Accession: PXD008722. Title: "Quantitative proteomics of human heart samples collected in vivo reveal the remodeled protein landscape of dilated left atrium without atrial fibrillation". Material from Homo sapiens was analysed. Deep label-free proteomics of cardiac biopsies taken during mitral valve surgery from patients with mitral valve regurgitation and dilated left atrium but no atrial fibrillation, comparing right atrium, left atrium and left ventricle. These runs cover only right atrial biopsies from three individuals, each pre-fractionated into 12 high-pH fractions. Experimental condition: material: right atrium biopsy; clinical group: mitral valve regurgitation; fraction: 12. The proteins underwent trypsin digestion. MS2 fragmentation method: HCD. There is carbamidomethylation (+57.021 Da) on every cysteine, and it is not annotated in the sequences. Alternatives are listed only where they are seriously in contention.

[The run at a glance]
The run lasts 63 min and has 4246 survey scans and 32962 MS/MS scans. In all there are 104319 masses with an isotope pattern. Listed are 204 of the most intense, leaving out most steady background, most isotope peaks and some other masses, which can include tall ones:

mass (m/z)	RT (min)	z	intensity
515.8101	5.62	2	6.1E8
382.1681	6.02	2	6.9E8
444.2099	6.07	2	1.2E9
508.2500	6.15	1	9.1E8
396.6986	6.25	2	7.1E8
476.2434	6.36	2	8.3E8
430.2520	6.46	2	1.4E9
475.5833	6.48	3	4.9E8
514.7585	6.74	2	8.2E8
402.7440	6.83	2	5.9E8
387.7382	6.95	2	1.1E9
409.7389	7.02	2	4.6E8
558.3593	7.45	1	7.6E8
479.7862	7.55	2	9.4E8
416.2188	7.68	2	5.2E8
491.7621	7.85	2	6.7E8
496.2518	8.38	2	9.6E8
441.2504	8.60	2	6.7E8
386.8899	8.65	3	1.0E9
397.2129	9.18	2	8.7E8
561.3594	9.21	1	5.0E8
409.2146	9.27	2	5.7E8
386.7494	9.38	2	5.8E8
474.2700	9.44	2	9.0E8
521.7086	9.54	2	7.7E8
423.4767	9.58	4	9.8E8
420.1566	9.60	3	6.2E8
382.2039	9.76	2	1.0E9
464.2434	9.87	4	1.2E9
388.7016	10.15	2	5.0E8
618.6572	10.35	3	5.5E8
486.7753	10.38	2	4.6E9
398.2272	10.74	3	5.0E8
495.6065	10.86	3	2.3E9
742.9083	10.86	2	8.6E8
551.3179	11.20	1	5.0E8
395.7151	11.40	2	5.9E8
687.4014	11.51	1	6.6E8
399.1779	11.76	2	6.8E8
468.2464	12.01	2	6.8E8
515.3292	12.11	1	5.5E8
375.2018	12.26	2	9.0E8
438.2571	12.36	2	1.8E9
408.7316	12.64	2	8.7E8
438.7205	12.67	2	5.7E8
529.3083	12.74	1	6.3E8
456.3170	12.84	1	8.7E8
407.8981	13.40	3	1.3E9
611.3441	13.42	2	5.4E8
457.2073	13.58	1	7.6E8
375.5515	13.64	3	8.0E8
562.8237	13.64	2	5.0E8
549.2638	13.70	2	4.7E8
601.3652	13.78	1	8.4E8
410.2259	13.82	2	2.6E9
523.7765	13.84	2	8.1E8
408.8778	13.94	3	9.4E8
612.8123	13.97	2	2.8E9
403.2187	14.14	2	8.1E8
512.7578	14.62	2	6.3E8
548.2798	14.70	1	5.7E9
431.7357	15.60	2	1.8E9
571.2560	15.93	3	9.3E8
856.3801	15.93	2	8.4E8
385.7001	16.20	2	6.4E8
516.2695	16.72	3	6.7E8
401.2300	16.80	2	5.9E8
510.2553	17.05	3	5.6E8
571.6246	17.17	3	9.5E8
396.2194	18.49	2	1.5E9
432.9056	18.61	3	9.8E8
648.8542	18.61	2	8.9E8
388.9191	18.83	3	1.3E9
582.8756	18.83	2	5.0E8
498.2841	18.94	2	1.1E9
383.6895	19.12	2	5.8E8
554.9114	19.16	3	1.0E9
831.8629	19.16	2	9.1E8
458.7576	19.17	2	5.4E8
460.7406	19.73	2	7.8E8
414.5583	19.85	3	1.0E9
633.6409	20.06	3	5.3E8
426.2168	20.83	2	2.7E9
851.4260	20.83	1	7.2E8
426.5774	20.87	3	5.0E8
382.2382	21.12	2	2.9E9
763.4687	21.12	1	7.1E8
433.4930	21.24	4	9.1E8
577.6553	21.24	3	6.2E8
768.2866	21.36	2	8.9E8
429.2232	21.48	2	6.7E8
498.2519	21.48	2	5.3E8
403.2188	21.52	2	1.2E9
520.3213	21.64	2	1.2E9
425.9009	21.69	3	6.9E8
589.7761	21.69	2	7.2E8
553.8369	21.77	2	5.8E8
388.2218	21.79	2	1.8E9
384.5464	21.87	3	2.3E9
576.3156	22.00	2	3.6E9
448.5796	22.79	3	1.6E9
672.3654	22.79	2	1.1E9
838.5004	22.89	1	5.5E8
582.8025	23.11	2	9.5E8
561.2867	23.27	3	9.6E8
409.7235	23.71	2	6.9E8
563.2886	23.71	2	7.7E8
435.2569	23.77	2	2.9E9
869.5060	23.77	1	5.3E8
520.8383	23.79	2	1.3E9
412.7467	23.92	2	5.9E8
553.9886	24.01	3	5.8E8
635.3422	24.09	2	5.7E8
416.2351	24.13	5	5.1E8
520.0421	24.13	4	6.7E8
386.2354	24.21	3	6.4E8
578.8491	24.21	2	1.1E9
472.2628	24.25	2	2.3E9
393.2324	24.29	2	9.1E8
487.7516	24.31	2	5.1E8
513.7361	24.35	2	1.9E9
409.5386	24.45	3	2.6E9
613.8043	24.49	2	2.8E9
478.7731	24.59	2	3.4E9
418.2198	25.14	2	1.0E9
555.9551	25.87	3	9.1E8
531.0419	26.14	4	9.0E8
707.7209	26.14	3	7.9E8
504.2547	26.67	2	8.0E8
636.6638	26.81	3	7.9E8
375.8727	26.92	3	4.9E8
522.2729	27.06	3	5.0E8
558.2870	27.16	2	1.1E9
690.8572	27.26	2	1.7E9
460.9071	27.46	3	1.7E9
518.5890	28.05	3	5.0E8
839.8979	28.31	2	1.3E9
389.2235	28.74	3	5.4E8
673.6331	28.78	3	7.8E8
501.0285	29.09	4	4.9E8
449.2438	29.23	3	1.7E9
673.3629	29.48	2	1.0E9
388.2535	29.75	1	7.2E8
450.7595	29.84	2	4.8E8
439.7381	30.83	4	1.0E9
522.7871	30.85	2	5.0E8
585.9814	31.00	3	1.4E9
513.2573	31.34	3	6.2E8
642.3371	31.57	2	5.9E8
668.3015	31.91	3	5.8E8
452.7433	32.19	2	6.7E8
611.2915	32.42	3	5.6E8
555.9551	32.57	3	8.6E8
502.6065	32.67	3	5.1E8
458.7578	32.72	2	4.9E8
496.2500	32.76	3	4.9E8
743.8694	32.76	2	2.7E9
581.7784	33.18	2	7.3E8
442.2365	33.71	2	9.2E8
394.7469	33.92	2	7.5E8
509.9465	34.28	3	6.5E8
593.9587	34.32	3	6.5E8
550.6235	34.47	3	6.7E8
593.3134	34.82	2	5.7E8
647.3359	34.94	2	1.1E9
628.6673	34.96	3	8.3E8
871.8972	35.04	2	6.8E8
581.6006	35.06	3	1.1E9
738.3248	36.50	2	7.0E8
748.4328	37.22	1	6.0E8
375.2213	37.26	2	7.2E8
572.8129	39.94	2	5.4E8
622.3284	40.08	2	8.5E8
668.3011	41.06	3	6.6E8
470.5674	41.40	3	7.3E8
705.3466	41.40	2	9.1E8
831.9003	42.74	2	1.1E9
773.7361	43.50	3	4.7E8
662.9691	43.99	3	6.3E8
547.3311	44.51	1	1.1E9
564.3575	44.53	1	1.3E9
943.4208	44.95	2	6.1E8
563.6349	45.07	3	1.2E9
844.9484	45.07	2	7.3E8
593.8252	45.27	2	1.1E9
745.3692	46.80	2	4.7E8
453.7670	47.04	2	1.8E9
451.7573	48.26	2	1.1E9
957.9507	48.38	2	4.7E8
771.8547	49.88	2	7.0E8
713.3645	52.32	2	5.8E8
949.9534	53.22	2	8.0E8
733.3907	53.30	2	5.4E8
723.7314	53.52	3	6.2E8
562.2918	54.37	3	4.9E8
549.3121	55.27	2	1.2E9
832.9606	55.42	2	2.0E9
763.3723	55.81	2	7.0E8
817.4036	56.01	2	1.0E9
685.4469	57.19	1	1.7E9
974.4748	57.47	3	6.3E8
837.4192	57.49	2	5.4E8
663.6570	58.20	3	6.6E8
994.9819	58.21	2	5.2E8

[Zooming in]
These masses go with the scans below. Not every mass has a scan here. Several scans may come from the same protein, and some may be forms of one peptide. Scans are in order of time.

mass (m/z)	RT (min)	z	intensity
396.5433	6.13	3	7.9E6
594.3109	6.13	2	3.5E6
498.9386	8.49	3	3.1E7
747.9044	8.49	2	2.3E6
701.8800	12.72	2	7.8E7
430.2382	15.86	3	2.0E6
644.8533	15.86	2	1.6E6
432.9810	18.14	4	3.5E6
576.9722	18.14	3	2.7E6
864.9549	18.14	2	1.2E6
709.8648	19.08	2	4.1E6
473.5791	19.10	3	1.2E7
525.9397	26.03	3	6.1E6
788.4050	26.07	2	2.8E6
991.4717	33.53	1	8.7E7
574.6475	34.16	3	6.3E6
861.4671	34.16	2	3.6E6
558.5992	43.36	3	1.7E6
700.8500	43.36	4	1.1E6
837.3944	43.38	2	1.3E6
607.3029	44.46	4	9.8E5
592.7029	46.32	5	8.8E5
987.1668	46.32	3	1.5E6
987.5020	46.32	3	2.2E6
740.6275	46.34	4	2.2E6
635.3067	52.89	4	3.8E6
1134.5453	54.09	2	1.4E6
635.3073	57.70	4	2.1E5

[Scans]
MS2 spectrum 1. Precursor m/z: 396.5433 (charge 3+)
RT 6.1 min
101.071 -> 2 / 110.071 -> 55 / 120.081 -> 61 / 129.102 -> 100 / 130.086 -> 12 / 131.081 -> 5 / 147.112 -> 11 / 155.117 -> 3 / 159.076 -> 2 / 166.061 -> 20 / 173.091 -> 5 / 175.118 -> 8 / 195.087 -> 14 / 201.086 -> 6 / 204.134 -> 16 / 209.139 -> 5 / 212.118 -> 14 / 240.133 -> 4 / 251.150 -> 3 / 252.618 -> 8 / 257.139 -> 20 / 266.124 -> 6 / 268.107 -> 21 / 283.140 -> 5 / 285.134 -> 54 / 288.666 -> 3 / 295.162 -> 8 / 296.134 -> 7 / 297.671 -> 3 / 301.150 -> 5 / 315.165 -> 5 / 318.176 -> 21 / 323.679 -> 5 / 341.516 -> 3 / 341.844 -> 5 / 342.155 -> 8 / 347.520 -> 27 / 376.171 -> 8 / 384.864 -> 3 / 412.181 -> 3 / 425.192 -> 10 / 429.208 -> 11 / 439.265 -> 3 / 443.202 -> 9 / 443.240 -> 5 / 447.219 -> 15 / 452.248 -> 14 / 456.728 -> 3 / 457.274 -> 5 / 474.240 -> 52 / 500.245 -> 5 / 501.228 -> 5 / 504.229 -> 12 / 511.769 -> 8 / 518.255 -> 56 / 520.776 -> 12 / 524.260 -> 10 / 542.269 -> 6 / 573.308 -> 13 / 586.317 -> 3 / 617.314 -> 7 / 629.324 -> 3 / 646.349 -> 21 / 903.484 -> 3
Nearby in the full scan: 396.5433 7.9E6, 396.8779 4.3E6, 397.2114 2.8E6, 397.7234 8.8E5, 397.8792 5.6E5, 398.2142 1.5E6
Explained peaks: 129.102 is y1-H2O | 120.081 is imm. F | 518.255 is y5 | 110.071 is imm. H | 285.134 is b2 | 347.520 is y10 3+ | 646.349 is y6 | 318.176 is y3 | 257.139 is a2 | 204.134 is y2 | 447.219 is y4 | 195.087 is int HG | 452.248 is y9 2+ | 520.776 is y10 2+ | 130.086 is y1-NH3 | 429.208 is y4-H2O | 147.112 is y1 | 425.192 is b4-H2O | 524.260 is b5-H2O | 443.202 is b4 | 511.769 is y10-H2O 2+ | 342.155 is b3 | 296.134 is int HGT | 542.269 is b5 | 201.086 is int AE | 443.240 is y9-H2O 2+ | 173.091 is int AE-CO | 501.228 is y5-NH3 | 323.679 is y6 2+ | 131.081 is int GT-CO | 301.150 is y3-NH3 | 500.245 is y5-H2O | 315.165 is y6-NH3 2+ | 903.484 is y9 | 629.324 is y6-NH3 | 159.076 is int GT
Suggested sequence: FHGTVKAENGK
Match probability: 99%
Protein: Glyceraldehyde-3-phosphate dehydrogenase (GAPDH, P04406)

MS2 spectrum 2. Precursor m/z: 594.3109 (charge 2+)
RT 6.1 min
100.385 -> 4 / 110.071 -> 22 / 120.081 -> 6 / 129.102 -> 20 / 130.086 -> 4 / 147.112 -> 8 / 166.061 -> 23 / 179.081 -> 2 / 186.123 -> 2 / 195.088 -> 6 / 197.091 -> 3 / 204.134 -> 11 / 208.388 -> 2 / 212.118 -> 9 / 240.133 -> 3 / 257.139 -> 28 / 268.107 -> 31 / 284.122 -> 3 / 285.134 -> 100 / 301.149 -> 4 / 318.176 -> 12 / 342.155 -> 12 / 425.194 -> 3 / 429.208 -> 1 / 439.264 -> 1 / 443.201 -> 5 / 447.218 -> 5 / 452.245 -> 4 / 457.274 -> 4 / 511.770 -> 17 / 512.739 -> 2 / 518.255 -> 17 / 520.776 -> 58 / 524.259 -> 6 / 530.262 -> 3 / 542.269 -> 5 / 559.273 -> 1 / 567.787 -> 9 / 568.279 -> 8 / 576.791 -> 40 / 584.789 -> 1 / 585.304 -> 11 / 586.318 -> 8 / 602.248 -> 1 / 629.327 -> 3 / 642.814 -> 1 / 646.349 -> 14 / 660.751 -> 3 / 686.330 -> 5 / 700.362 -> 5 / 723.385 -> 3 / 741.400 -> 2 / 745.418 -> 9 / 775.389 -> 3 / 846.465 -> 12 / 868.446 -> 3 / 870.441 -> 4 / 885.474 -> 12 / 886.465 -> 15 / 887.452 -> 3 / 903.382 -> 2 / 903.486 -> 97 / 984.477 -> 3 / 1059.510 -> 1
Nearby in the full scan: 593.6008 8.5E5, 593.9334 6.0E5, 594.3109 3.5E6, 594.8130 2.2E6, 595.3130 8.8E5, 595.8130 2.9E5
Same neutral mass as scan 1, in a different charge state and at about the same time. Recurring here: that scan's y2, y3, y4, y5, y6, y9, y9 2+ and y10 2+.
Explained peaks: 285.134 is b2 | 903.486 is y9 | 520.776 is y10 2+ | 257.139 is a2 | 110.071 is imm. H | 129.102 is y1-H2O | 518.255 is y5 | 511.770 is y10-H2O 2+ | 886.465 is y9-NH3 | 646.349 is y6 | 885.474 is y9-H2O | 846.465 is y8 | 318.176 is y3 | 342.155 is b3 | 585.304 is parent-H2O 2+ | 204.134 is y2 | 745.418 is y7 | 147.112 is y1 | 195.088 is int HG | 524.259 is b5-H2O | 120.081 is imm. F | 542.269 is b5 | 447.218 is y4 | 443.201 is b4 | 130.086 is y1-NH3 | 452.245 is y9 2+ | 301.149 is y3-NH3 | 870.441 is b8 | 425.194 is b4-H2O | 984.477 is b9 | 723.385 is b7-H2O | 629.327 is y6-NH3 | 186.123 is y2-H2O | 741.400 is b7 | 512.739 is b10-NH3 2+ | 429.208 is y4-H2O
Suggested sequence: FHGTVKAENGK
Match probability: 99%
Protein: Glyceraldehyde-3-phosphate dehydrogenase (GAPDH, P04406)

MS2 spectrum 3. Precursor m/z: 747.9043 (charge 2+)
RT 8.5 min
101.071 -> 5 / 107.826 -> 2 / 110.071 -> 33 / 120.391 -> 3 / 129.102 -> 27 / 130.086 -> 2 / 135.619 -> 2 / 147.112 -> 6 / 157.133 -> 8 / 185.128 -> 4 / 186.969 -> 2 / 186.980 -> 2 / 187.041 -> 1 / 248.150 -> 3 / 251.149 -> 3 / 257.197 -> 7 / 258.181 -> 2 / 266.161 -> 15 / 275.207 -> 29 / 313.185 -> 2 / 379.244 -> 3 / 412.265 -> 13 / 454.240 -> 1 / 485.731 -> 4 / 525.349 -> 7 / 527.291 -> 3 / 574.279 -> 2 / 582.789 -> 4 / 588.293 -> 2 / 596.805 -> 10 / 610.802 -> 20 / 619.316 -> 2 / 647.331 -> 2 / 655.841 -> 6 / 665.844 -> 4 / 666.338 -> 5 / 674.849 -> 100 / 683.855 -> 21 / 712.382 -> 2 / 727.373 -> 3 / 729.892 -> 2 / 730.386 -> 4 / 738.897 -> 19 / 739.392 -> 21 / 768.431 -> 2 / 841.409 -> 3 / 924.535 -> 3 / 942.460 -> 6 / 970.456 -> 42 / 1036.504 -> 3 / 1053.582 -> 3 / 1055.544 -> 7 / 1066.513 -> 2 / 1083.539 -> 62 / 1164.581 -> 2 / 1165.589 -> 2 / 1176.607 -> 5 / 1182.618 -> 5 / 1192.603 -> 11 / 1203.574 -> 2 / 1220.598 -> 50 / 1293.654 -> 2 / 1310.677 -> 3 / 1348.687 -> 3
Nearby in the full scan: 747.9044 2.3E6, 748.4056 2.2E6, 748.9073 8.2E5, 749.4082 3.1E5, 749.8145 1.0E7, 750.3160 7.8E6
Explained peaks: 674.849 is b11 2+ | 1083.539 is b9 | 1220.598 is b10 | 970.456 is b8 | 110.071 is imm. H | 275.207 is y2 | 129.102 is y1-H2O | 739.392 is parent-NH3 2+ | 610.802 is b10 2+ | 738.897 is parent-H2O 2+ | 266.161 is int HK | 412.265 is y3 | 1192.603 is a10 | 157.133 is a2 | 257.197 is y2-H2O | 525.349 is y4 | 1055.544 is a9 | 655.841 is y10 2+ | 147.112 is y1 | 942.460 is a8 | 666.338 is b11-NH3 2+ | 1182.618 is y9 | 101.071 is imm. Q | 485.731 is b8 2+ | 185.128 is b2 | 665.844 is b11-H2O 2+ | 924.535 is y7 | 527.291 is y8 2+ | 251.149 is int LH | 1053.582 is y8 | 1348.687 is b11 | 1310.677 is y10 | 379.244 is int LHK | 841.409 is b7 | 727.373 is b6 | 313.185 is b3 | 1165.589 is y9-NH3 | 647.331 is y10-NH3 2+ | 712.382 is y11 2+ | 130.086 is y1-NH3 | 1293.654 is y10-NH3 | 768.431 is y6 | 258.181 is y2-NH3 | 1066.513 is b9-NH3 | 1203.574 is b10-NH3
Suggested sequence: ALQEERNELHKK
Match probability: 99%
Protein: Beta-taxilin (TXLNB, Q8N3L3)

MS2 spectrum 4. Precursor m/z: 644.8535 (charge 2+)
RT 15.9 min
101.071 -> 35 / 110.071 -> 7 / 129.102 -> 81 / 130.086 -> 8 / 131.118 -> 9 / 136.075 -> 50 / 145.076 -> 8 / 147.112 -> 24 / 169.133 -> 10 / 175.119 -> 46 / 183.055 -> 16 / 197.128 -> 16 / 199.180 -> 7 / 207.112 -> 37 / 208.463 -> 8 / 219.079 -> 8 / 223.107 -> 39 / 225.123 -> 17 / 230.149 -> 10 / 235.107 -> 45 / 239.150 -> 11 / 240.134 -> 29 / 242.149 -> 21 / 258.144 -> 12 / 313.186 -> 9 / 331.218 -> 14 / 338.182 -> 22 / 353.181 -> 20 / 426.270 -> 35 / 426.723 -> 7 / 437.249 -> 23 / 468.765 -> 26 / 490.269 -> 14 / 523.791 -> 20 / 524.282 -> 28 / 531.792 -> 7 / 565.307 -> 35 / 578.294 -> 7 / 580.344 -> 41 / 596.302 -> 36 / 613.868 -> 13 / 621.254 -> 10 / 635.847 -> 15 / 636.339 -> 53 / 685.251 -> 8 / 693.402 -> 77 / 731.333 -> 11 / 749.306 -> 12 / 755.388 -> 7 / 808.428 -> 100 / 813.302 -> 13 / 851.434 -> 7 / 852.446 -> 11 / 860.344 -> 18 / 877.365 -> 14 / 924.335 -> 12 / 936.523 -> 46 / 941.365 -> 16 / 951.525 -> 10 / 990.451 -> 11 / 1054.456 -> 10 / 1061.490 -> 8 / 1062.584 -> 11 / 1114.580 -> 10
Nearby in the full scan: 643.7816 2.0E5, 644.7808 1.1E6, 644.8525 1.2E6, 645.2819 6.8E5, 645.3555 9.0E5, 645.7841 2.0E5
Explained peaks: 808.428 is y6 | 693.402 is y5 | 636.339 is parent-NH3 2+ | 136.075 is imm. Y | 175.119 is y1 | 936.523 is y7 | 207.112 is b2-H2O | 596.302 is b5 | 101.071 is imm. Q | 565.307 is y4 | 524.282 is y8-NH3 2+ | 468.765 is y7 2+ | 437.249 is y3 | 338.182 is y2 | 242.149 is int LQ | 523.791 is y8-H2O 2+ | 353.181 is b3 | 225.123 is b2 | 197.128 is a2 | 635.847 is parent-H2O 2+ | 1114.580 is b9 | 951.525 is b8 | 578.294 is b5-H2O
Suggested sequence: [Gln->pyro-Glu]-QLQKDKQVYR
Match probability: 99%
Protein: Guanine nucleotide-binding protein G(s) subunit alpha isoforms short (GNAS, P63092)

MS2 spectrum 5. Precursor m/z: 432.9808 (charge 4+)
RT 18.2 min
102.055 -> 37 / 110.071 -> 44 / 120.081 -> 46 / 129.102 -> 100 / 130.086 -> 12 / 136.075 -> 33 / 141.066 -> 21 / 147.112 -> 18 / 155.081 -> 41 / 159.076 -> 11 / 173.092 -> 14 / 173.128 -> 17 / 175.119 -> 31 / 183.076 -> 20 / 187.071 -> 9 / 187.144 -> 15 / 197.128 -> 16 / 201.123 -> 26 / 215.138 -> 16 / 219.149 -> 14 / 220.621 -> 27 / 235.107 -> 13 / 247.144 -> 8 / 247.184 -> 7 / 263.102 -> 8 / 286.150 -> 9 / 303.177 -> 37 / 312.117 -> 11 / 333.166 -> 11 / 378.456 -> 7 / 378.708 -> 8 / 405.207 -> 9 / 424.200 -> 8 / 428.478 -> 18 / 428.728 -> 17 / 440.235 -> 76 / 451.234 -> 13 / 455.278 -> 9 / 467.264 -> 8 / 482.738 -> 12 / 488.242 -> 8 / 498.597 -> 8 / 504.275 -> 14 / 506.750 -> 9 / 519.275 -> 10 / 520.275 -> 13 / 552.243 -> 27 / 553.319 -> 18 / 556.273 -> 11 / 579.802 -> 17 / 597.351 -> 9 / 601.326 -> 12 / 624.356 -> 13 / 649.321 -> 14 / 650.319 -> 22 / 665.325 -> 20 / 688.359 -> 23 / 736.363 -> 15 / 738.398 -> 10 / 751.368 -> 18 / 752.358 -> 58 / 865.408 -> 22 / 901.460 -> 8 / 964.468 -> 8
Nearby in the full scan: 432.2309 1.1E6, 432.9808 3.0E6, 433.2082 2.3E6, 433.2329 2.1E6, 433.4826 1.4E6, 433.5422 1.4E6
Explained peaks: 440.235 is y3 | 110.071 is imm. H | 102.055 is a1 | 303.177 is y2 | 136.075 is imm. Y | 175.119 is y1 | 220.621 is y3 2+ | 183.076 is b2-H2O | 428.478 is parent-H2O 4+ | 553.319 is y4 | 579.802 is y9 2+ | 428.728 is parent-H2O 4+ isotope | 173.092 is a2 | 451.234 is y7 2+ | 624.356 is y5 | 312.117 is b3-H2O | 738.398 is y6 | 506.750 is y8-H2O 2+ | 286.150 is y2-NH3 | 901.460 is y7 | 467.264 is y11 3+
Suggested sequence: EAELKKEYNALHQR
Match probability: 99%
Protein: C-Jun-amino-terminal kinase-interacting protein 4 (SPAG9, O60271)

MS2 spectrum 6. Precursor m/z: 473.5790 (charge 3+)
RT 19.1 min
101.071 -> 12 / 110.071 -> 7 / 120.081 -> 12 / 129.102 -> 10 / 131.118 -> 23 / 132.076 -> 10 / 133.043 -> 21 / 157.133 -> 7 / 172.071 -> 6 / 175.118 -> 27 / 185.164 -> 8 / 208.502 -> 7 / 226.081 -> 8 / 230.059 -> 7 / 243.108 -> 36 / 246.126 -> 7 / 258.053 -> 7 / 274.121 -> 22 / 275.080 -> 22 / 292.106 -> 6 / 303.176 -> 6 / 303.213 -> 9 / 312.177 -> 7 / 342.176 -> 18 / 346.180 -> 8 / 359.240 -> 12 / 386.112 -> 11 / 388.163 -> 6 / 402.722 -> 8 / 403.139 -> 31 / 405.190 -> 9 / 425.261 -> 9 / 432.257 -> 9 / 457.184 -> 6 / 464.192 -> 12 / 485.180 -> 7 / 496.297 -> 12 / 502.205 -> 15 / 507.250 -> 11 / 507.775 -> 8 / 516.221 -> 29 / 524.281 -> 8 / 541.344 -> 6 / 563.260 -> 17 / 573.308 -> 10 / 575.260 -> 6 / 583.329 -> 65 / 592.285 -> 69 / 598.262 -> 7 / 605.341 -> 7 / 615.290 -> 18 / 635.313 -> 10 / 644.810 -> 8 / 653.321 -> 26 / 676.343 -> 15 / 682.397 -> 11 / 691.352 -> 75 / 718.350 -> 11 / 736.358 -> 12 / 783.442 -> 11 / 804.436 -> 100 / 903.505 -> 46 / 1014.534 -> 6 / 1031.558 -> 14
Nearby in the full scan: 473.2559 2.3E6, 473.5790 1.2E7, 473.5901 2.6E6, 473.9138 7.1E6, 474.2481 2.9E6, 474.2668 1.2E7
Explained peaks: 804.436 is y6 | 691.352 is y5 | 592.285 is y4 | 903.505 is y7 | 243.108 is int NQ | 403.139 is int CNQ | 516.221 is b4 | 653.321 is y10 2+ | 275.080 is int CN | 274.121 is b2 | 133.043 is imm. C(cam) | 342.176 is int NQV | 615.290 is b5 | 502.205 is int CNQV | 1031.558 is y8 | 101.071 is imm. Q | 129.102 is y1-H2O | 573.308 is y9 2+ | 303.213 is y2 | 432.257 is y3 | 644.810 is y10-NH3 2+ | 346.180 is y5 2+ | 507.775 is y8-NH3 2+ | 402.722 is y6 2+ | 246.126 is a2 | 598.262 is b5-NH3 | 1014.534 is y8-NH3 | 388.163 is b3 | 575.260 is y4-NH3
Suggested sequence: ICNQVLVCERK
Match probability: 99%
Protein: Succinate--CoA ligase [ADP-forming] subunit beta, mitochondrial (SUCLA2, Q9P2R7)

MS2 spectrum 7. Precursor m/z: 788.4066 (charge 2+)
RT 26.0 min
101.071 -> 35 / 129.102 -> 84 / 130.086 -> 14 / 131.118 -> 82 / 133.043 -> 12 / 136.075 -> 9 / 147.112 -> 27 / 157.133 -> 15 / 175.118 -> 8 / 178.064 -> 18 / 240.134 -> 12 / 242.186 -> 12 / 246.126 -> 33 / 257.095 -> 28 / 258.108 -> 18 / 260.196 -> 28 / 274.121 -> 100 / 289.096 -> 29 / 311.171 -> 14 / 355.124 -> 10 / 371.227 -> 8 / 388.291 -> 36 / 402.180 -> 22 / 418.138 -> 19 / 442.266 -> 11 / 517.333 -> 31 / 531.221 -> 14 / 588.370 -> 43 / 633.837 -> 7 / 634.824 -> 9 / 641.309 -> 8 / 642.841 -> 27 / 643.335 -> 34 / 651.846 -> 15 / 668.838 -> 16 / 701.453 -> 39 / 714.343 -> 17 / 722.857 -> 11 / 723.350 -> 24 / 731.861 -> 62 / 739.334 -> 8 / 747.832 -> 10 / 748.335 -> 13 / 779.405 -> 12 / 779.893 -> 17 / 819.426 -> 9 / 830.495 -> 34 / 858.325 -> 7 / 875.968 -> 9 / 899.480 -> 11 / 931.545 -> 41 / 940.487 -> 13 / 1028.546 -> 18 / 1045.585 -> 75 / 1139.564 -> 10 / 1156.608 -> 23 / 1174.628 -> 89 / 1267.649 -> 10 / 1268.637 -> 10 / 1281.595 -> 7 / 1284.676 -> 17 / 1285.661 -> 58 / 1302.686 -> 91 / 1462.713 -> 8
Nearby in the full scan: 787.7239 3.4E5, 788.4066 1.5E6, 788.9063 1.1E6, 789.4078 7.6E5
Explained peaks: 274.121 is b2 | 1302.686 is y11 | 1174.628 is y10 | 129.102 is y1-H2O | 1045.585 is y9 | 731.861 is y12 2+ | 1285.661 is y11-NH3 | 588.370 is y5 | 931.545 is y8 | 701.453 is y6 | 388.291 is y3 | 101.071 is imm. Q | 643.335 is y11-NH3 2+ | 830.495 is y7 | 246.126 is a2 | 517.333 is y4 | 289.096 is int CQ | 260.196 is y2 | 642.841 is y11-H2O 2+ | 147.112 is y1 | 723.350 is y12-NH3 2+ | 1156.608 is y10-H2O | 402.180 is b3 | 418.138 is int CQE | 258.108 is int QE | 1284.676 is y11-H2O | 779.893 is parent-NH3 2+ | 651.846 is y11 2+ | 130.086 is y1-NH3 | 531.221 is b4 | 133.043 is imm. C(cam) | 242.186 is y2-H2O | 779.405 is parent-H2O 2+ | 722.857 is y12-H2O 2+ | 442.266 is int LAEK | 1462.713 is y12 | 371.227 is int EKL | 858.325 is b7-NH3
Suggested sequence: LCQENTELAEKLK
Match probability: 99%
Protein: Beta-taxilin (TXLNB, Q8N3L3)

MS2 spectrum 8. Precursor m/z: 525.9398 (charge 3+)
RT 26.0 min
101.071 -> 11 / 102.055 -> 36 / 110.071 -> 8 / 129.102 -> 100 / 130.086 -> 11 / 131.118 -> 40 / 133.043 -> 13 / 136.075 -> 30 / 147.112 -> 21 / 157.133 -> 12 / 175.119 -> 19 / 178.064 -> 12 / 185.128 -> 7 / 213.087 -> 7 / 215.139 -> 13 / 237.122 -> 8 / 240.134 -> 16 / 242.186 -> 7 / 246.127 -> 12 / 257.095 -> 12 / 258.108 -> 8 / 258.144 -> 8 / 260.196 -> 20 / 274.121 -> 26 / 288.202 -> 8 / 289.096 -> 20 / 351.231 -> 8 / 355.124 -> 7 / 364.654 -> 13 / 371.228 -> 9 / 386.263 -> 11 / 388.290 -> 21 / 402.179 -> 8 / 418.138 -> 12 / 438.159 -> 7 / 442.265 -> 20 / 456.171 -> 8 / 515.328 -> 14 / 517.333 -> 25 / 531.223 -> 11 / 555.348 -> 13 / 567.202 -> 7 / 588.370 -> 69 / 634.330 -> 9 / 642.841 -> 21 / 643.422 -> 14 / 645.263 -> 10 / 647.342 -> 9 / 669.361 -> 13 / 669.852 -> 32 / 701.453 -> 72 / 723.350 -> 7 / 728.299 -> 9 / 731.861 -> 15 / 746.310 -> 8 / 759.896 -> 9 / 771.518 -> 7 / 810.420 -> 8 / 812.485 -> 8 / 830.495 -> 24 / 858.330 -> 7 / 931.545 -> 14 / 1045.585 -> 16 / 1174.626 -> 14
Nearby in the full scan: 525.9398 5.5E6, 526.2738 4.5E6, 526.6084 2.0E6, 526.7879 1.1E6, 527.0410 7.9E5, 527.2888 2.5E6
The same neutral mass as scan 7, at another charge and at about the same time. Recurring here: scan 7's y4, y5, y6, y7, y8, y9, y10 and y12 2+.
Explained peaks: 129.102 is y1-H2O | 701.453 is y6 | 588.370 is y5 | 102.055 is imm. E | 274.121 is b2 | 517.333 is y4 | 830.495 is y7 | 388.290 is y3 | 642.841 is y11-H2O 2+ | 147.112 is y1 | 442.265 is int LAEK | 260.196 is y2 | 289.096 is int CQ | 240.134 is int EK-H2O | 1045.585 is y9 | 731.861 is y12 2+ | 1174.626 is y10 | 931.545 is y8 | 133.043 is imm. C(cam) | 157.133 is int LA-CO | 246.127 is a2 | 418.138 is int CQE | 130.086 is y1-NH3 | 101.071 is imm. Q | 531.223 is b4 | 645.263 is b5 | 371.228 is int EKL | 728.299 is b6-H2O | 746.310 is b6 | 258.144 is int EK | 258.108 is int QE | 402.179 is b3 | 351.231 is y6 2+ | 812.485 is y7-H2O | 723.350 is y12-NH3 2+ | 242.186 is y2-H2O | 185.128 is int LA | 858.330 is b7-NH3
Suggested sequence: LCQENTELAEKLK
Match probability: 99%
Protein: Beta-taxilin (TXLNB, Q8N3L3)

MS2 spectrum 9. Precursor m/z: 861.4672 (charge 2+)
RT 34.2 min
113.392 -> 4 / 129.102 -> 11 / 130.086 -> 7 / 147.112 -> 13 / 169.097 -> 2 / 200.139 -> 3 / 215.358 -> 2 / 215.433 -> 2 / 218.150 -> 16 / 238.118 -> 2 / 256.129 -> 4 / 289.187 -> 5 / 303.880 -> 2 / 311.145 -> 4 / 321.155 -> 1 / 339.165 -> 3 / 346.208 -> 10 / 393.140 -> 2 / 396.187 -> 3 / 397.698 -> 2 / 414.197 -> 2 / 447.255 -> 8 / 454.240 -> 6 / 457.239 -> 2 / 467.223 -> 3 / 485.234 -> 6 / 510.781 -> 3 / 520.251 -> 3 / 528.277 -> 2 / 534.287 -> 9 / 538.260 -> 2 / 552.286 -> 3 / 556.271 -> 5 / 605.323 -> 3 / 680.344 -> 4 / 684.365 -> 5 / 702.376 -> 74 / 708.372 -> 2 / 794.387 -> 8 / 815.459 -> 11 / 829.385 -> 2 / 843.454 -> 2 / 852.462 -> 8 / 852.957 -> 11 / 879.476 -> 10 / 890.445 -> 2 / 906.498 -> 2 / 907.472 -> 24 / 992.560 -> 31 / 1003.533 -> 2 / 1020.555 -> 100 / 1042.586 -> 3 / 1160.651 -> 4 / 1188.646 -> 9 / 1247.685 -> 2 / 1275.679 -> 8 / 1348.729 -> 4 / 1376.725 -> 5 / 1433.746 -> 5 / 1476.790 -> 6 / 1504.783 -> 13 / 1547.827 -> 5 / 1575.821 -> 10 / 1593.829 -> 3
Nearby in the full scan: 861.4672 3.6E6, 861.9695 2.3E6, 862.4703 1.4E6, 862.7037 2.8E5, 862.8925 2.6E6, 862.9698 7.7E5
Explained peaks: 1020.555 is b10 | 702.376 is y8 | 992.560 is a10 | 907.472 is b9 | 218.150 is y2 | 147.112 is y1 | 1504.783 is b16 | 129.102 is y1-H2O | 815.459 is y9 | 852.957 is parent-NH3 2+ | 1575.821 is b17 | 346.208 is y4 | 879.476 is a9 | 1188.646 is b12 | 534.287 is y6 | 447.255 is y5 | 794.387 is b8 | 1275.679 is b13 | 852.462 is parent-H2O 2+ | 130.086 is y1-NH3 | 485.234 is int PASTGA | 1476.790 is a16 | 454.240 is b9 2+ | 1433.746 is b15 | 1547.827 is a17 | 289.187 is y3 | 684.365 is y8-H2O | 1376.725 is b14 | 256.129 is int PAS | 680.344 is b7 | 1348.729 is a14 | 1160.651 is a12 | 311.145 is b3 | 1042.586 is y11 | 200.139 is y2-H2O | 510.781 is b10 2+ | 552.286 is b6 | 605.323 is y7 | 169.097 is int PA | 1003.533 is b10-NH3 | 414.197 is int PASTG | 1247.685 is a13 | 708.372 is b15-H2O 2+ | 890.445 is b9-NH3 | 238.118 is int PAS-H2O
Suggested sequence: D[Dehydrated]GRGALQNIIPASTGAAK
Match probability: 85%
Protein: Glyceraldehyde-3-phosphate dehydrogenase (GAPDH, P04406)

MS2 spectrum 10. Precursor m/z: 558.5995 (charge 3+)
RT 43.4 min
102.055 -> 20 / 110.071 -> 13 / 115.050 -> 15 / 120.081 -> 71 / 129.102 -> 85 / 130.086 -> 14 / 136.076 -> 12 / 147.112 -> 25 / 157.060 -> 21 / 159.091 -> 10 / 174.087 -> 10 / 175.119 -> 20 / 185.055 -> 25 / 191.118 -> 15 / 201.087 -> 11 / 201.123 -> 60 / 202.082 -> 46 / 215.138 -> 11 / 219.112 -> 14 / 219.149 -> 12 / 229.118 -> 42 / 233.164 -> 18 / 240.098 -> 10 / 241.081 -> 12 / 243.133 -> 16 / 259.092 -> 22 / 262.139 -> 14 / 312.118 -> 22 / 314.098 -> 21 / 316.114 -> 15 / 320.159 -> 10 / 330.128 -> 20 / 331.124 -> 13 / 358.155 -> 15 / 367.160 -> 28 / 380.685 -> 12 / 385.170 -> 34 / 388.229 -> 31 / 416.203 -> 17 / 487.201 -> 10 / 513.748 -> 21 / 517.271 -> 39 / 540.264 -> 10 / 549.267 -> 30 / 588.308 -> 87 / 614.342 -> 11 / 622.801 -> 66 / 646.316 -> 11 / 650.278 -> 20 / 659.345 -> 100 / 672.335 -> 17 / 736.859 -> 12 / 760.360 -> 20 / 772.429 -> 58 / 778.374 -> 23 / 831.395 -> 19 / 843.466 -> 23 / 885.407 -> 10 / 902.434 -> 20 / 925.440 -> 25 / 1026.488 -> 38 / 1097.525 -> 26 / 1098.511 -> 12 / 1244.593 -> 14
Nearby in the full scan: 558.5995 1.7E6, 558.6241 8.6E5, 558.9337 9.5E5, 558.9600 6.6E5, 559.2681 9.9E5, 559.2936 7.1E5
Explained peaks: 129.102 is y1-H2O | 120.081 is imm. F | 622.801 is y10 2+ | 202.082 is b2 | 1026.488 is y8 | 549.267 is y9 2+ | 1097.525 is y9 | 925.440 is y7 | 147.112 is y1 | 185.055 is b2-NH3 | 778.374 is y6 | 314.098 is b3-NH3 | 513.748 is y8 2+ | 102.055 is imm. E | 650.278 is y5 | 760.360 is y6-H2O | 672.335 is y11 2+ | 262.139 is y2 | 1244.593 is y10 | 130.086 is y1-NH3 | 331.124 is b3 | 736.859 is y12 2+ | 380.685 is y6-H2O 2+ | 174.087 is a2 | 320.159 is int FAT | 540.264 is y9-H2O 2+
Suggested sequence: SNEVFATFKQEMDK
Match probability: 99%
Protein: Beta-taxilin (TXLNB, Q8N3L3)
Probably co-isolated: FLEQQNAALAAEVNR [z=3] - 175.119 is y1 | 388.229 is y3 | 517.271 is y4 | 588.308 is y5 | 646.316 is b5 | 659.345 is y6 | 772.429 is y7 | 831.395 is b7 | 843.466 is y8 | 902.434 is b8

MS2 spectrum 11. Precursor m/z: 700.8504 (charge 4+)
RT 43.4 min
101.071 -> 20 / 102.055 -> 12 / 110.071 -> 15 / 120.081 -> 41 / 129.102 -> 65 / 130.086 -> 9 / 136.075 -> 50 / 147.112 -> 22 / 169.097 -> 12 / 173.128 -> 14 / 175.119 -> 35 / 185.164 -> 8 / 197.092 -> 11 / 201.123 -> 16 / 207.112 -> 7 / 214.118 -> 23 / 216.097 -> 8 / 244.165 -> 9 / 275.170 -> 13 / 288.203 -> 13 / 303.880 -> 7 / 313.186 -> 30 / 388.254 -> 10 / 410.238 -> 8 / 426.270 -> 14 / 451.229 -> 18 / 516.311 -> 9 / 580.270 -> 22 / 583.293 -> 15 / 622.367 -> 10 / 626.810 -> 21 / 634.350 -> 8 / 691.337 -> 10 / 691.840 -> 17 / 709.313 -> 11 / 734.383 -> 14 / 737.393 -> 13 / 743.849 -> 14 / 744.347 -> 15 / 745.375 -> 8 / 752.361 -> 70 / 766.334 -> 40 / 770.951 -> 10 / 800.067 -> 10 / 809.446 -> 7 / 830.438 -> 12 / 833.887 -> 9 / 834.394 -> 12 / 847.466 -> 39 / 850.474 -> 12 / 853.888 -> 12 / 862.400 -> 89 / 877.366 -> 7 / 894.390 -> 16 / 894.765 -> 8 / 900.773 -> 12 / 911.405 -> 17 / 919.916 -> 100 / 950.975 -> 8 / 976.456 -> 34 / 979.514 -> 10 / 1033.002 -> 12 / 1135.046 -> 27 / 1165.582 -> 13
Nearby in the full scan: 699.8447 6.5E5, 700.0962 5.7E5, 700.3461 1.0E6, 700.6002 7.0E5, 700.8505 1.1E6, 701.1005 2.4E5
Explained peaks: 919.916 is y15 2+ | 862.400 is y14 2+ | 752.361 is y12 2+ | 136.075 is imm. Y | 120.081 is imm. F | 766.334 is y6 | 847.466 is b8 | 175.119 is y1 | 976.456 is y16 2+ | 1135.046 is y19 2+ | 214.118 is b2 | 580.270 is y4 | 101.071 is imm. Q | 451.229 is y3 | 911.405 is y15-NH3 2+ | 894.390 is y7 | 744.347 is y12-NH3 2+ isotope | 734.383 is b7 | 743.849 is y12-NH3 2+ | 1165.582 is b21-H2O 2+ | 834.394 is y13 2+ isotope | 102.055 is imm. E | 853.888 is y14-NH3 2+ | 830.438 is b8-NH3 | 1033.002 is y17 2+ | 197.092 is b2-NH3 | 709.313 is y5 | 833.887 is y13 2+ | 216.097 is int NT | 877.366 is y7-NH3
Suggested sequence: VNTSKGFLIDGYPREVQQGEEFER as its M+2 isotope
Match probability: 99%
Protein: Adenylate kinase isoenzyme 1 (AK1, P00568)

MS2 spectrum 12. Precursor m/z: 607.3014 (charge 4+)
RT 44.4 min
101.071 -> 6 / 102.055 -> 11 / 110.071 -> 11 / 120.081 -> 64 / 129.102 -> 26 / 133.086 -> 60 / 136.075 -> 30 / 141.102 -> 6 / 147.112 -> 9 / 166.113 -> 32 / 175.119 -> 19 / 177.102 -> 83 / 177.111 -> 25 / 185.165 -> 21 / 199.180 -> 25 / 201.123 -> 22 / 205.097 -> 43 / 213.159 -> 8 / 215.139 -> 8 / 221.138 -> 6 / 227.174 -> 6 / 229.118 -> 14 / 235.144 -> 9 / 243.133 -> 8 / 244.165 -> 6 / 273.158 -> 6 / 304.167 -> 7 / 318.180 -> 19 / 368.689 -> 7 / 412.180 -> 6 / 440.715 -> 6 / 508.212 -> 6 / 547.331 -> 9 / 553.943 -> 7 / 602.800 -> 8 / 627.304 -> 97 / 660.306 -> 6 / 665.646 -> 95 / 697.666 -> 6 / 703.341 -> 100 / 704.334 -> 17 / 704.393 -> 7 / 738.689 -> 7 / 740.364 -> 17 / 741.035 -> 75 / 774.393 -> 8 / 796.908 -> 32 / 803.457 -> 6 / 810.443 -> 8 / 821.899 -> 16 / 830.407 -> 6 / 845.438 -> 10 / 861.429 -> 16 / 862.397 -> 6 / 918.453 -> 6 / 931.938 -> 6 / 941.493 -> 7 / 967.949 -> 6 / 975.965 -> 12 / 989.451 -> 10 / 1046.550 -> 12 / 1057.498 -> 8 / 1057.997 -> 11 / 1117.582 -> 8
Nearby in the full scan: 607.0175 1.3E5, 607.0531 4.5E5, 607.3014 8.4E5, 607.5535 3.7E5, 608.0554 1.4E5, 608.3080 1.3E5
Explained peaks: 703.341 is y17 3+ | 627.304 is y15 3+ | 665.646 is y16 3+ | 177.102 is a2 | 741.035 is y18 3+ | 120.081 is imm. F | 205.097 is b2 | 166.113 is y2 2+ | 136.075 is imm. Y | 199.180 is int LI-CO | 201.123 is int ID-CO | 175.119 is y1 | 318.180 is b3 | 821.899 is y13-NH3 2+ | 229.118 is int ID | 102.055 is imm. E | 989.451 is y16-NH3 2+ | 553.943 is y13 3+ | 368.689 is y5 2+ | 304.167 is y4 2+ | 931.938 is y15-NH3 2+ | 101.071 is imm. Q | 227.174 is int LI | 830.407 is y13 2+
Suggested sequence: GFLIDGYPREVQQGEEFERR as its M+1 isotope
Match probability: 85%
Protein: Adenylate kinase isoenzyme 1 (AK1, P00568)

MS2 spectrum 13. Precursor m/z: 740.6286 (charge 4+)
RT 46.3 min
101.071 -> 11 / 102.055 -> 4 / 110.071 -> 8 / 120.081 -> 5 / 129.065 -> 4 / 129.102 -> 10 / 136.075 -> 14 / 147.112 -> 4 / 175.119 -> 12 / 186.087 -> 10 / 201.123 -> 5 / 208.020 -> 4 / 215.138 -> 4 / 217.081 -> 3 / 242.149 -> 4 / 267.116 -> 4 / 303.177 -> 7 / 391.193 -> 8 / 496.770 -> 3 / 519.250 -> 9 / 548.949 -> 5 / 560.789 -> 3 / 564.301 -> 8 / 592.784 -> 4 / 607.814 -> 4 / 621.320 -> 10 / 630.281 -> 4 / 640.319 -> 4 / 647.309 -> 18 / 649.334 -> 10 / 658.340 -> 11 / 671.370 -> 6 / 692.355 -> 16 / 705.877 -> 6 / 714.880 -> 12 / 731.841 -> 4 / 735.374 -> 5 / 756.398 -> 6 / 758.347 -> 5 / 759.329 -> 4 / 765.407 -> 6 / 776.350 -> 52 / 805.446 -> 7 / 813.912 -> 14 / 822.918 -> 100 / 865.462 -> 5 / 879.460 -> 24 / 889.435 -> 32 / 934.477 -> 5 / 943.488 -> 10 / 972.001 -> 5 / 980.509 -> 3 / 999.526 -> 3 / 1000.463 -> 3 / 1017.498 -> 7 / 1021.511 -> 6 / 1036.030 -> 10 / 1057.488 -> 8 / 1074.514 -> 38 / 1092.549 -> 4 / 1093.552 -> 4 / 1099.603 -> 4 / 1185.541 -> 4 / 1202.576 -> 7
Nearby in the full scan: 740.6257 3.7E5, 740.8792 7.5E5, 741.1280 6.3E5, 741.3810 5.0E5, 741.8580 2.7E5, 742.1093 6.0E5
Explained peaks: 822.918 is b14 2+ | 776.350 is y6 | 1074.514 is y9 | 889.435 is y7 | 879.460 is b15 2+ | 647.309 is y5 | 813.912 is b14-H2O 2+ | 175.119 is y1 | 714.880 is b12 2+ | 101.071 is imm. Q | 658.340 is b11 2+ | 649.334 is b11-H2O 2+ | 943.488 is b16 2+ | 186.087 is int QG | 1036.030 is b18 2+ | 519.250 is y4 | 110.071 is imm. H | 564.301 is b9 2+ | 391.193 is y3 | 1057.488 is y9-NH3 | 1017.498 is y8 | 1202.576 is y10 | 705.877 is b12-H2O 2+ | 756.398 is b13-H2O 2+ | 765.407 is b13 2+ | 758.347 is y6-H2O | 972.001 is b17 2+ | 120.081 is imm. F | 548.949 is b14 3+ | 934.477 is b16-H2O 2+ | 592.784 is y10-H2O 2+ | 215.138 is int IT | 1185.541 is y10-NH3 | 630.281 is y5-NH3 | 607.814 is b10 2+ | 102.055 is imm. E | 242.149 is int IQ | 759.329 is y6-NH3 | 217.081 is int TD | 1000.463 is y8-NH3 | 999.526 is b8
Suggested sequence: RKEITSHFQSTLTDIQGQIEQQSER
Match probability: 98%
Protein: Beta-taxilin (TXLNB, Q8N3L3)

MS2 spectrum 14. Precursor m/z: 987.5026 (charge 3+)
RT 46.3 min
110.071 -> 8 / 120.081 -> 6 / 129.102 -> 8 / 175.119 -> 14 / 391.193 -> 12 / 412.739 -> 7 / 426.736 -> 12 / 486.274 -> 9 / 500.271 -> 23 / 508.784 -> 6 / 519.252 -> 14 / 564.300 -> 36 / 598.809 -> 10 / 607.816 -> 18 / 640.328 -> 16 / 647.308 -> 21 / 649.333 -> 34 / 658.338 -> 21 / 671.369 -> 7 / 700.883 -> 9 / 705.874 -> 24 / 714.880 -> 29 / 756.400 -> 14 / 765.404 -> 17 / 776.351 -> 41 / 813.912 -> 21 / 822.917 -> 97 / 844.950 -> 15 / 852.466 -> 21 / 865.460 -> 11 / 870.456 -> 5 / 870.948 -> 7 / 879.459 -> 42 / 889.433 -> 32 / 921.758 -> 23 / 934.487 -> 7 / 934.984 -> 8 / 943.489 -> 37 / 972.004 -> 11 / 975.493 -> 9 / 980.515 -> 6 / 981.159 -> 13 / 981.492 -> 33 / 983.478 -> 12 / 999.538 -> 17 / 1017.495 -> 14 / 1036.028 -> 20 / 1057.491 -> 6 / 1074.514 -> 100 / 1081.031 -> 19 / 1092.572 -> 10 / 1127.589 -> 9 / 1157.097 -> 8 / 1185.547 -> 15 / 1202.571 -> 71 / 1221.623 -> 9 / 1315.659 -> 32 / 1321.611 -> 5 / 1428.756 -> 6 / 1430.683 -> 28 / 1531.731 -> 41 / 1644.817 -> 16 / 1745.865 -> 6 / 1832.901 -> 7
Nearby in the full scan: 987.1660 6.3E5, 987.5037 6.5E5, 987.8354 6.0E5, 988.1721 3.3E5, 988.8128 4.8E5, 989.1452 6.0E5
Explained peaks: 1074.514 is y9 | 822.917 is b14 2+ | 1202.571 is y10 | 879.459 is b15 2+ | 1531.731 is y13 | 776.351 is y6 | 943.489 is b16 2+ | 564.300 is b9 2+ | 649.333 is b11-H2O 2+ | 981.492 is parent-NH3 3+ | 889.433 is y7 | 714.880 is b12 2+ | 1430.683 is y12 | 705.874 is b12-H2O 2+ | 500.271 is b8 2+ | 658.338 is b11 2+ | 813.912 is b14-H2O 2+ | 647.308 is y5 | 852.466 is b7 | 1036.028 is b18 2+ | 607.816 is b10 2+ | 765.404 is b13 2+ | 999.538 is b8 | 1644.817 is b14 | 1185.547 is y10-NH3 | 1017.495 is y8 | 519.252 is y4 | 175.119 is y1 | 756.400 is b13-H2O 2+ | 981.159 is parent-H2O 3+ | 391.193 is y3 | 426.736 is b7 2+ | 972.004 is b17 2+ | 1092.572 is b19 2+ | 598.809 is b10-H2O 2+ | 1127.589 is b9 | 934.984 is b16-NH3 2+ | 110.071 is imm. H | 1157.097 is b20 2+ | 1832.901 is y16 | 870.948 is b15-NH3 2+ | 934.487 is b16-H2O 2+ | 1745.865 is y15 | 1428.756 is b12 | 1057.491 is y9-NH3 | 120.081 is imm. F | 870.456 is b15-H2O 2+
Suggested sequence: RKEITSHFQSTLTDIQGQIEQQSER as its M+1 isotope
Match probability: 98%
Protein: Beta-taxilin (TXLNB, Q8N3L3)

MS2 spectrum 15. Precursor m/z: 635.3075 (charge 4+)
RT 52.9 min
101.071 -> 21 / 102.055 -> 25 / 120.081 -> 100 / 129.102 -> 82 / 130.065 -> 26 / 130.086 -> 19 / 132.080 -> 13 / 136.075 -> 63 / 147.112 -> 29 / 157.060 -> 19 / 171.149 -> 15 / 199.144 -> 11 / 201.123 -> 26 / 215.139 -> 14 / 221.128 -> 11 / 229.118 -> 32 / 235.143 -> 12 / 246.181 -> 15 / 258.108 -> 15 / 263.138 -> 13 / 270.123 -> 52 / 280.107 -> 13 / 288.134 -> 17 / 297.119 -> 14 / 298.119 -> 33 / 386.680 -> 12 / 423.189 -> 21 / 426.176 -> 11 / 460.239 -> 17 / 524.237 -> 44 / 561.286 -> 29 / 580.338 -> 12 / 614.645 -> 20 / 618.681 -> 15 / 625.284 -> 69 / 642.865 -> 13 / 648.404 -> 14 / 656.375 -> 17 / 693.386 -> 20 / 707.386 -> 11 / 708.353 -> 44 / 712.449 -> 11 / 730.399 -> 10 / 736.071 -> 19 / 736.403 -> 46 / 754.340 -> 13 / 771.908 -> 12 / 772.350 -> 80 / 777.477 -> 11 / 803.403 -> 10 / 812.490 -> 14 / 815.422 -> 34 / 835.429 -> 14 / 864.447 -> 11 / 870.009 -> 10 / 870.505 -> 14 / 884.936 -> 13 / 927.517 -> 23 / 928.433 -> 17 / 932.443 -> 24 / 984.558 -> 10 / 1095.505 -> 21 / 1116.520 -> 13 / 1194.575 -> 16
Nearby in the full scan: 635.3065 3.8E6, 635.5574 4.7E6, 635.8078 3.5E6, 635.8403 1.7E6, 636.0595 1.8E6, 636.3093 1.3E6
Explained peaks: 120.081 is imm. F | 129.102 is y1-H2O | 772.350 is y6 | 625.284 is y5 | 136.075 is imm. Y | 524.237 is y4 | 708.353 is y6-CH4SO | 147.112 is y1 | 561.286 is y5-CH4SO | 102.055 is imm. E | 932.443 is b9 | 1095.505 is b10 | 423.189 is y3 | 130.086 is y1-NH3 | 928.433 is y8 | 460.239 is y4-CH4SO | 1194.575 is b11 | 258.108 is int GAE | 1116.520 is y10 | 754.340 is y6-H2O | 386.680 is y6 2+ | 864.447 is y8-CH4SO | 803.403 is b8
Suggested sequence: IKW[Trp->Kynurenin]GDAGAEYVVESTGVFTTM[Oxidation]EK
Match probability: 55%
Protein: Glyceraldehyde-3-phosphate dehydrogenase (GAPDH, P04406), if the peptide is right

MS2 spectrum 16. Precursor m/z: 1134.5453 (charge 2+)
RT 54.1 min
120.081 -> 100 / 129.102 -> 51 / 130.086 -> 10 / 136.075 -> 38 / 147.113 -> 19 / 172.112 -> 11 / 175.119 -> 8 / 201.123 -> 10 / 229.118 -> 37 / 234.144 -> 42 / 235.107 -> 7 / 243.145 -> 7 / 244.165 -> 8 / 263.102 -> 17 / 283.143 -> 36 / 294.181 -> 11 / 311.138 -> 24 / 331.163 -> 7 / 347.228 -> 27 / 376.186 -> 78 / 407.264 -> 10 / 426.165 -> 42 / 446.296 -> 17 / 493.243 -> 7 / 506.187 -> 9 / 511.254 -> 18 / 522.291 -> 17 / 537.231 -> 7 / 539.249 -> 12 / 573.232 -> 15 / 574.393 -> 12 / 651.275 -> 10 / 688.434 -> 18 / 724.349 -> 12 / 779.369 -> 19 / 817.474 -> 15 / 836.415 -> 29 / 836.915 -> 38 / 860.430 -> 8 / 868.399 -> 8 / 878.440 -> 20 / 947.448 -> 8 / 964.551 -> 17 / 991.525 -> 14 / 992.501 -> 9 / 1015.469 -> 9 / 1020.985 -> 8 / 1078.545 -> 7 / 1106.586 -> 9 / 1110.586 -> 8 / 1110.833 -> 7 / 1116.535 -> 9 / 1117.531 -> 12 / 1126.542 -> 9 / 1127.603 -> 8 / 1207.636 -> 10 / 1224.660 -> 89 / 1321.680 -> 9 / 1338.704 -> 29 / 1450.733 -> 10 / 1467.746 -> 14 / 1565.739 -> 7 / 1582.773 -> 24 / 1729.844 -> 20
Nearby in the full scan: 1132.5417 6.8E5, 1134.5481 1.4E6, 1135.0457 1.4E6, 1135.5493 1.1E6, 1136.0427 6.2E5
Explained peaks: 120.081 is imm. F | 1224.660 is y10 | 376.186 is b3 | 129.102 is y1-H2O | 234.144 is y2 | 426.165 is int DFY | 136.075 is imm. Y | 229.118 is b2 | 283.143 is int FY-CO | 1338.704 is y11 | 347.228 is y3 | 1582.773 is y13 | 311.138 is int FY | 1729.844 is y14 | 147.113 is y1 | 779.369 is int PYFENK | 511.254 is a4 | 688.434 is y6 | 964.551 is y8 | 446.296 is y4 | 263.102 is int DF | 817.474 is y7 | 573.232 is int DFYF | 1467.746 is y12 | 539.249 is b4 | 574.393 is y5 | 130.086 is y1-NH3 | 651.275 is int PYFEN | 1207.636 is y10-NH3 | 201.123 is a2 | 1321.680 is y11-NH3 | 506.187 is int FDEN | 1110.586 is y9-NH3 | 1127.603 is y9 | 537.231 is int PYFE | 1565.739 is y13-NH3 | 243.145 is int NK | 235.107 is int DF-CO
Suggested sequence: IDFYFDENPYFENKVLSK
Match probability: 99%
Protein: Protein SET (SET, Q01105)

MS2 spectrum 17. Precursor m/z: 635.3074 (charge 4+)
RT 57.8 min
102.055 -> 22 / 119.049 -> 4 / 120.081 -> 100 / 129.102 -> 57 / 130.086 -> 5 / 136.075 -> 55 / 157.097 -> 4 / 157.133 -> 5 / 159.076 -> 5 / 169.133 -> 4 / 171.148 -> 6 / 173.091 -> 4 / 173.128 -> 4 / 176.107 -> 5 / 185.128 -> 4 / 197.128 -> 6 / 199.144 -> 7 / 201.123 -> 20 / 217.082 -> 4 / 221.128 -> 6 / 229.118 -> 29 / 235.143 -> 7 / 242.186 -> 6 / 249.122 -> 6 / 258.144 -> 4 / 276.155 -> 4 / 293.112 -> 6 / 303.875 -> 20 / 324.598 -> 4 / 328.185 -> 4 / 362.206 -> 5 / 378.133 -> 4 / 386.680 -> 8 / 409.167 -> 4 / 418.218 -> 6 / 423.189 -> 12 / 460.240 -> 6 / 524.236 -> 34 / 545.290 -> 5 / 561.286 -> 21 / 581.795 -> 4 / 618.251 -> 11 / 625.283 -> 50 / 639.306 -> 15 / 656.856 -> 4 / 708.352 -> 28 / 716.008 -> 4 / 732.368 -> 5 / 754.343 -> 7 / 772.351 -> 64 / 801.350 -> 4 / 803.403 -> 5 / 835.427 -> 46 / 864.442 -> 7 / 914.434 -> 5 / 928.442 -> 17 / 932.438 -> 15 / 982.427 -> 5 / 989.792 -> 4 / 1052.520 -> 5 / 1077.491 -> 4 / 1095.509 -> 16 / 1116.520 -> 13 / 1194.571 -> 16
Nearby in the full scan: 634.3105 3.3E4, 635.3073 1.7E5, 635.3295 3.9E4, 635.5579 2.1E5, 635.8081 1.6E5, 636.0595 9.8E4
Explained peaks: 120.081 is imm. F | 772.351 is y6 | 129.102 is y1-H2O | 136.075 is imm. Y | 625.283 is y5 | 524.236 is y4 | 229.118 is int VE | 708.352 is y6-CH4SO | 102.055 is imm. E | 561.286 is y5-CH4SO | 201.123 is int VE-CO | 928.442 is y8 | 1095.509 is b10 | 1194.571 is b11 | 932.438 is b9 | 1116.520 is y10 | 423.189 is y3 | 386.680 is y6 2+ | 199.144 is int VV | 864.442 is y8-CH4SO | 754.343 is y6-H2O | 171.148 is int VV-CO | 460.240 is y4-CH4SO | 242.186 is b2 | 249.122 is int FT | 293.112 is int EY | 221.128 is int FT-CO | 803.403 is b8 | 130.086 is y1-NH3 | 159.076 is int TG | 914.434 is b9-H2O | 1052.520 is y10-CH4SO | 732.368 is b7 | 362.206 is int YVV | 1077.491 is b10-H2O | 217.082 is int ES | 157.097 is int GV | 276.155 is y2 | 328.185 is int VVE | 258.144 is y2-H2O | 378.133 is int TM[Oxidation]E
Suggested sequence: IKW[Trp->Kynurenin]GDAGAEYVVESTGVFTTM[Oxidation]EK
Match probability: 80%
Protein: Glyceraldehyde-3-phosphate dehydrogenase (GAPDH, P04406), if the peptide is right

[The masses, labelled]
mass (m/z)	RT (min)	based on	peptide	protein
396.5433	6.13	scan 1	FHGTVKAENGK	GAPDH
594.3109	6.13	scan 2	FHGTVKAENGK	GAPDH
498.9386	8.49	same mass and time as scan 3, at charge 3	ALQEERNELHKK	TXLNB
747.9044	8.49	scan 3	ALQEERNELHKK	TXLNB
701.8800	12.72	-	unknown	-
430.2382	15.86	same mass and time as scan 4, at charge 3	[Gln->pyro-Glu]-QLQKDKQVYR	GNAS
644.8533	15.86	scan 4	[Gln->pyro-Glu]-QLQKDKQVYR	GNAS
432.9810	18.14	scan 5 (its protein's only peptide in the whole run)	EAELKKEYNALHQR	SPAG9 (rests on one peptide)
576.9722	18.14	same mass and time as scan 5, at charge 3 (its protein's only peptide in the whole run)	EAELKKEYNALHQR	SPAG9 (rests on one peptide)
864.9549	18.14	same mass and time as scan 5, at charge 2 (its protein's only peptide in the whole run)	EAELKKEYNALHQR	SPAG9 (rests on one peptide)
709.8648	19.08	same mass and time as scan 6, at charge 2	ICNQVLVCERK	SUCLA2
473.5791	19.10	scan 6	ICNQVLVCERK	SUCLA2
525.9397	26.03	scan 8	LCQENTELAEKLK	TXLNB
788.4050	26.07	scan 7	LCQENTELAEKLK	TXLNB
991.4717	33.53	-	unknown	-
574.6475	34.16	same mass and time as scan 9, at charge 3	D[Dehydrated]GRGALQNIIPASTGAAK	GAPDH
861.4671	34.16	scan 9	D[Dehydrated]GRGALQNIIPASTGAAK	GAPDH
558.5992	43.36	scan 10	SNEVFATFKQEMDK	TXLNB
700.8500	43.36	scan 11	VNTSKGFLIDGYPREVQQGEEFER as its M+2 isotope	AK1
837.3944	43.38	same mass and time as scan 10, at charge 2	SNEVFATFKQEMDK	TXLNB
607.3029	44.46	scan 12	GFLIDGYPREVQQGEEFERR as its M+1 isotope	AK1
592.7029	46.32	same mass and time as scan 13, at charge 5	RKEITSHFQSTLTDIQGQIEQQSER	TXLNB
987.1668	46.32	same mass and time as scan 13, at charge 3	RKEITSHFQSTLTDIQGQIEQQSER	TXLNB
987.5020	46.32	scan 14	RKEITSHFQSTLTDIQGQIEQQSER as its M+1 isotope	TXLNB
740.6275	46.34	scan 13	RKEITSHFQSTLTDIQGQIEQQSER	TXLNB
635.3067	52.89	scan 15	IKW[Trp->Kynurenin]GDAGAEYVVESTGVFTTM[Oxidation]EK (uncertain)	GAPDH, if the peptide is right
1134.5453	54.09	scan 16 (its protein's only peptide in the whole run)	IDFYFDENPYFENKVLSK	SET (rests on one peptide)
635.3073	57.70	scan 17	IKW[Trp->Kynurenin]GDAGAEYVVESTGVFTTM[Oxidation]EK (uncertain)	GAPDH, if the peptide is right

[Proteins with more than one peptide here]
- Scans 1, 2 and 9: 2 peptides of Glyceraldehyde-3-phosphate dehydrogenase (GAPDH, P04406). These scans cover residues 56-66 and 198-215 of its 335 residues. Scans 15 and 17 may belong here too.
- Scans 3, 7, 8, 10, 13 and 14: 4 peptides of Beta-taxilin (TXLNB, Q8N3L3). These scans cover residues 243-267, 271-283, 377-390 and 446-457 of its 684 residues.
- Scans 11 and 12: 2 peptides of Adenylate kinase isoenzyme 1 (AK1, P00568). These scans cover residues 84-108 of its 194 residues.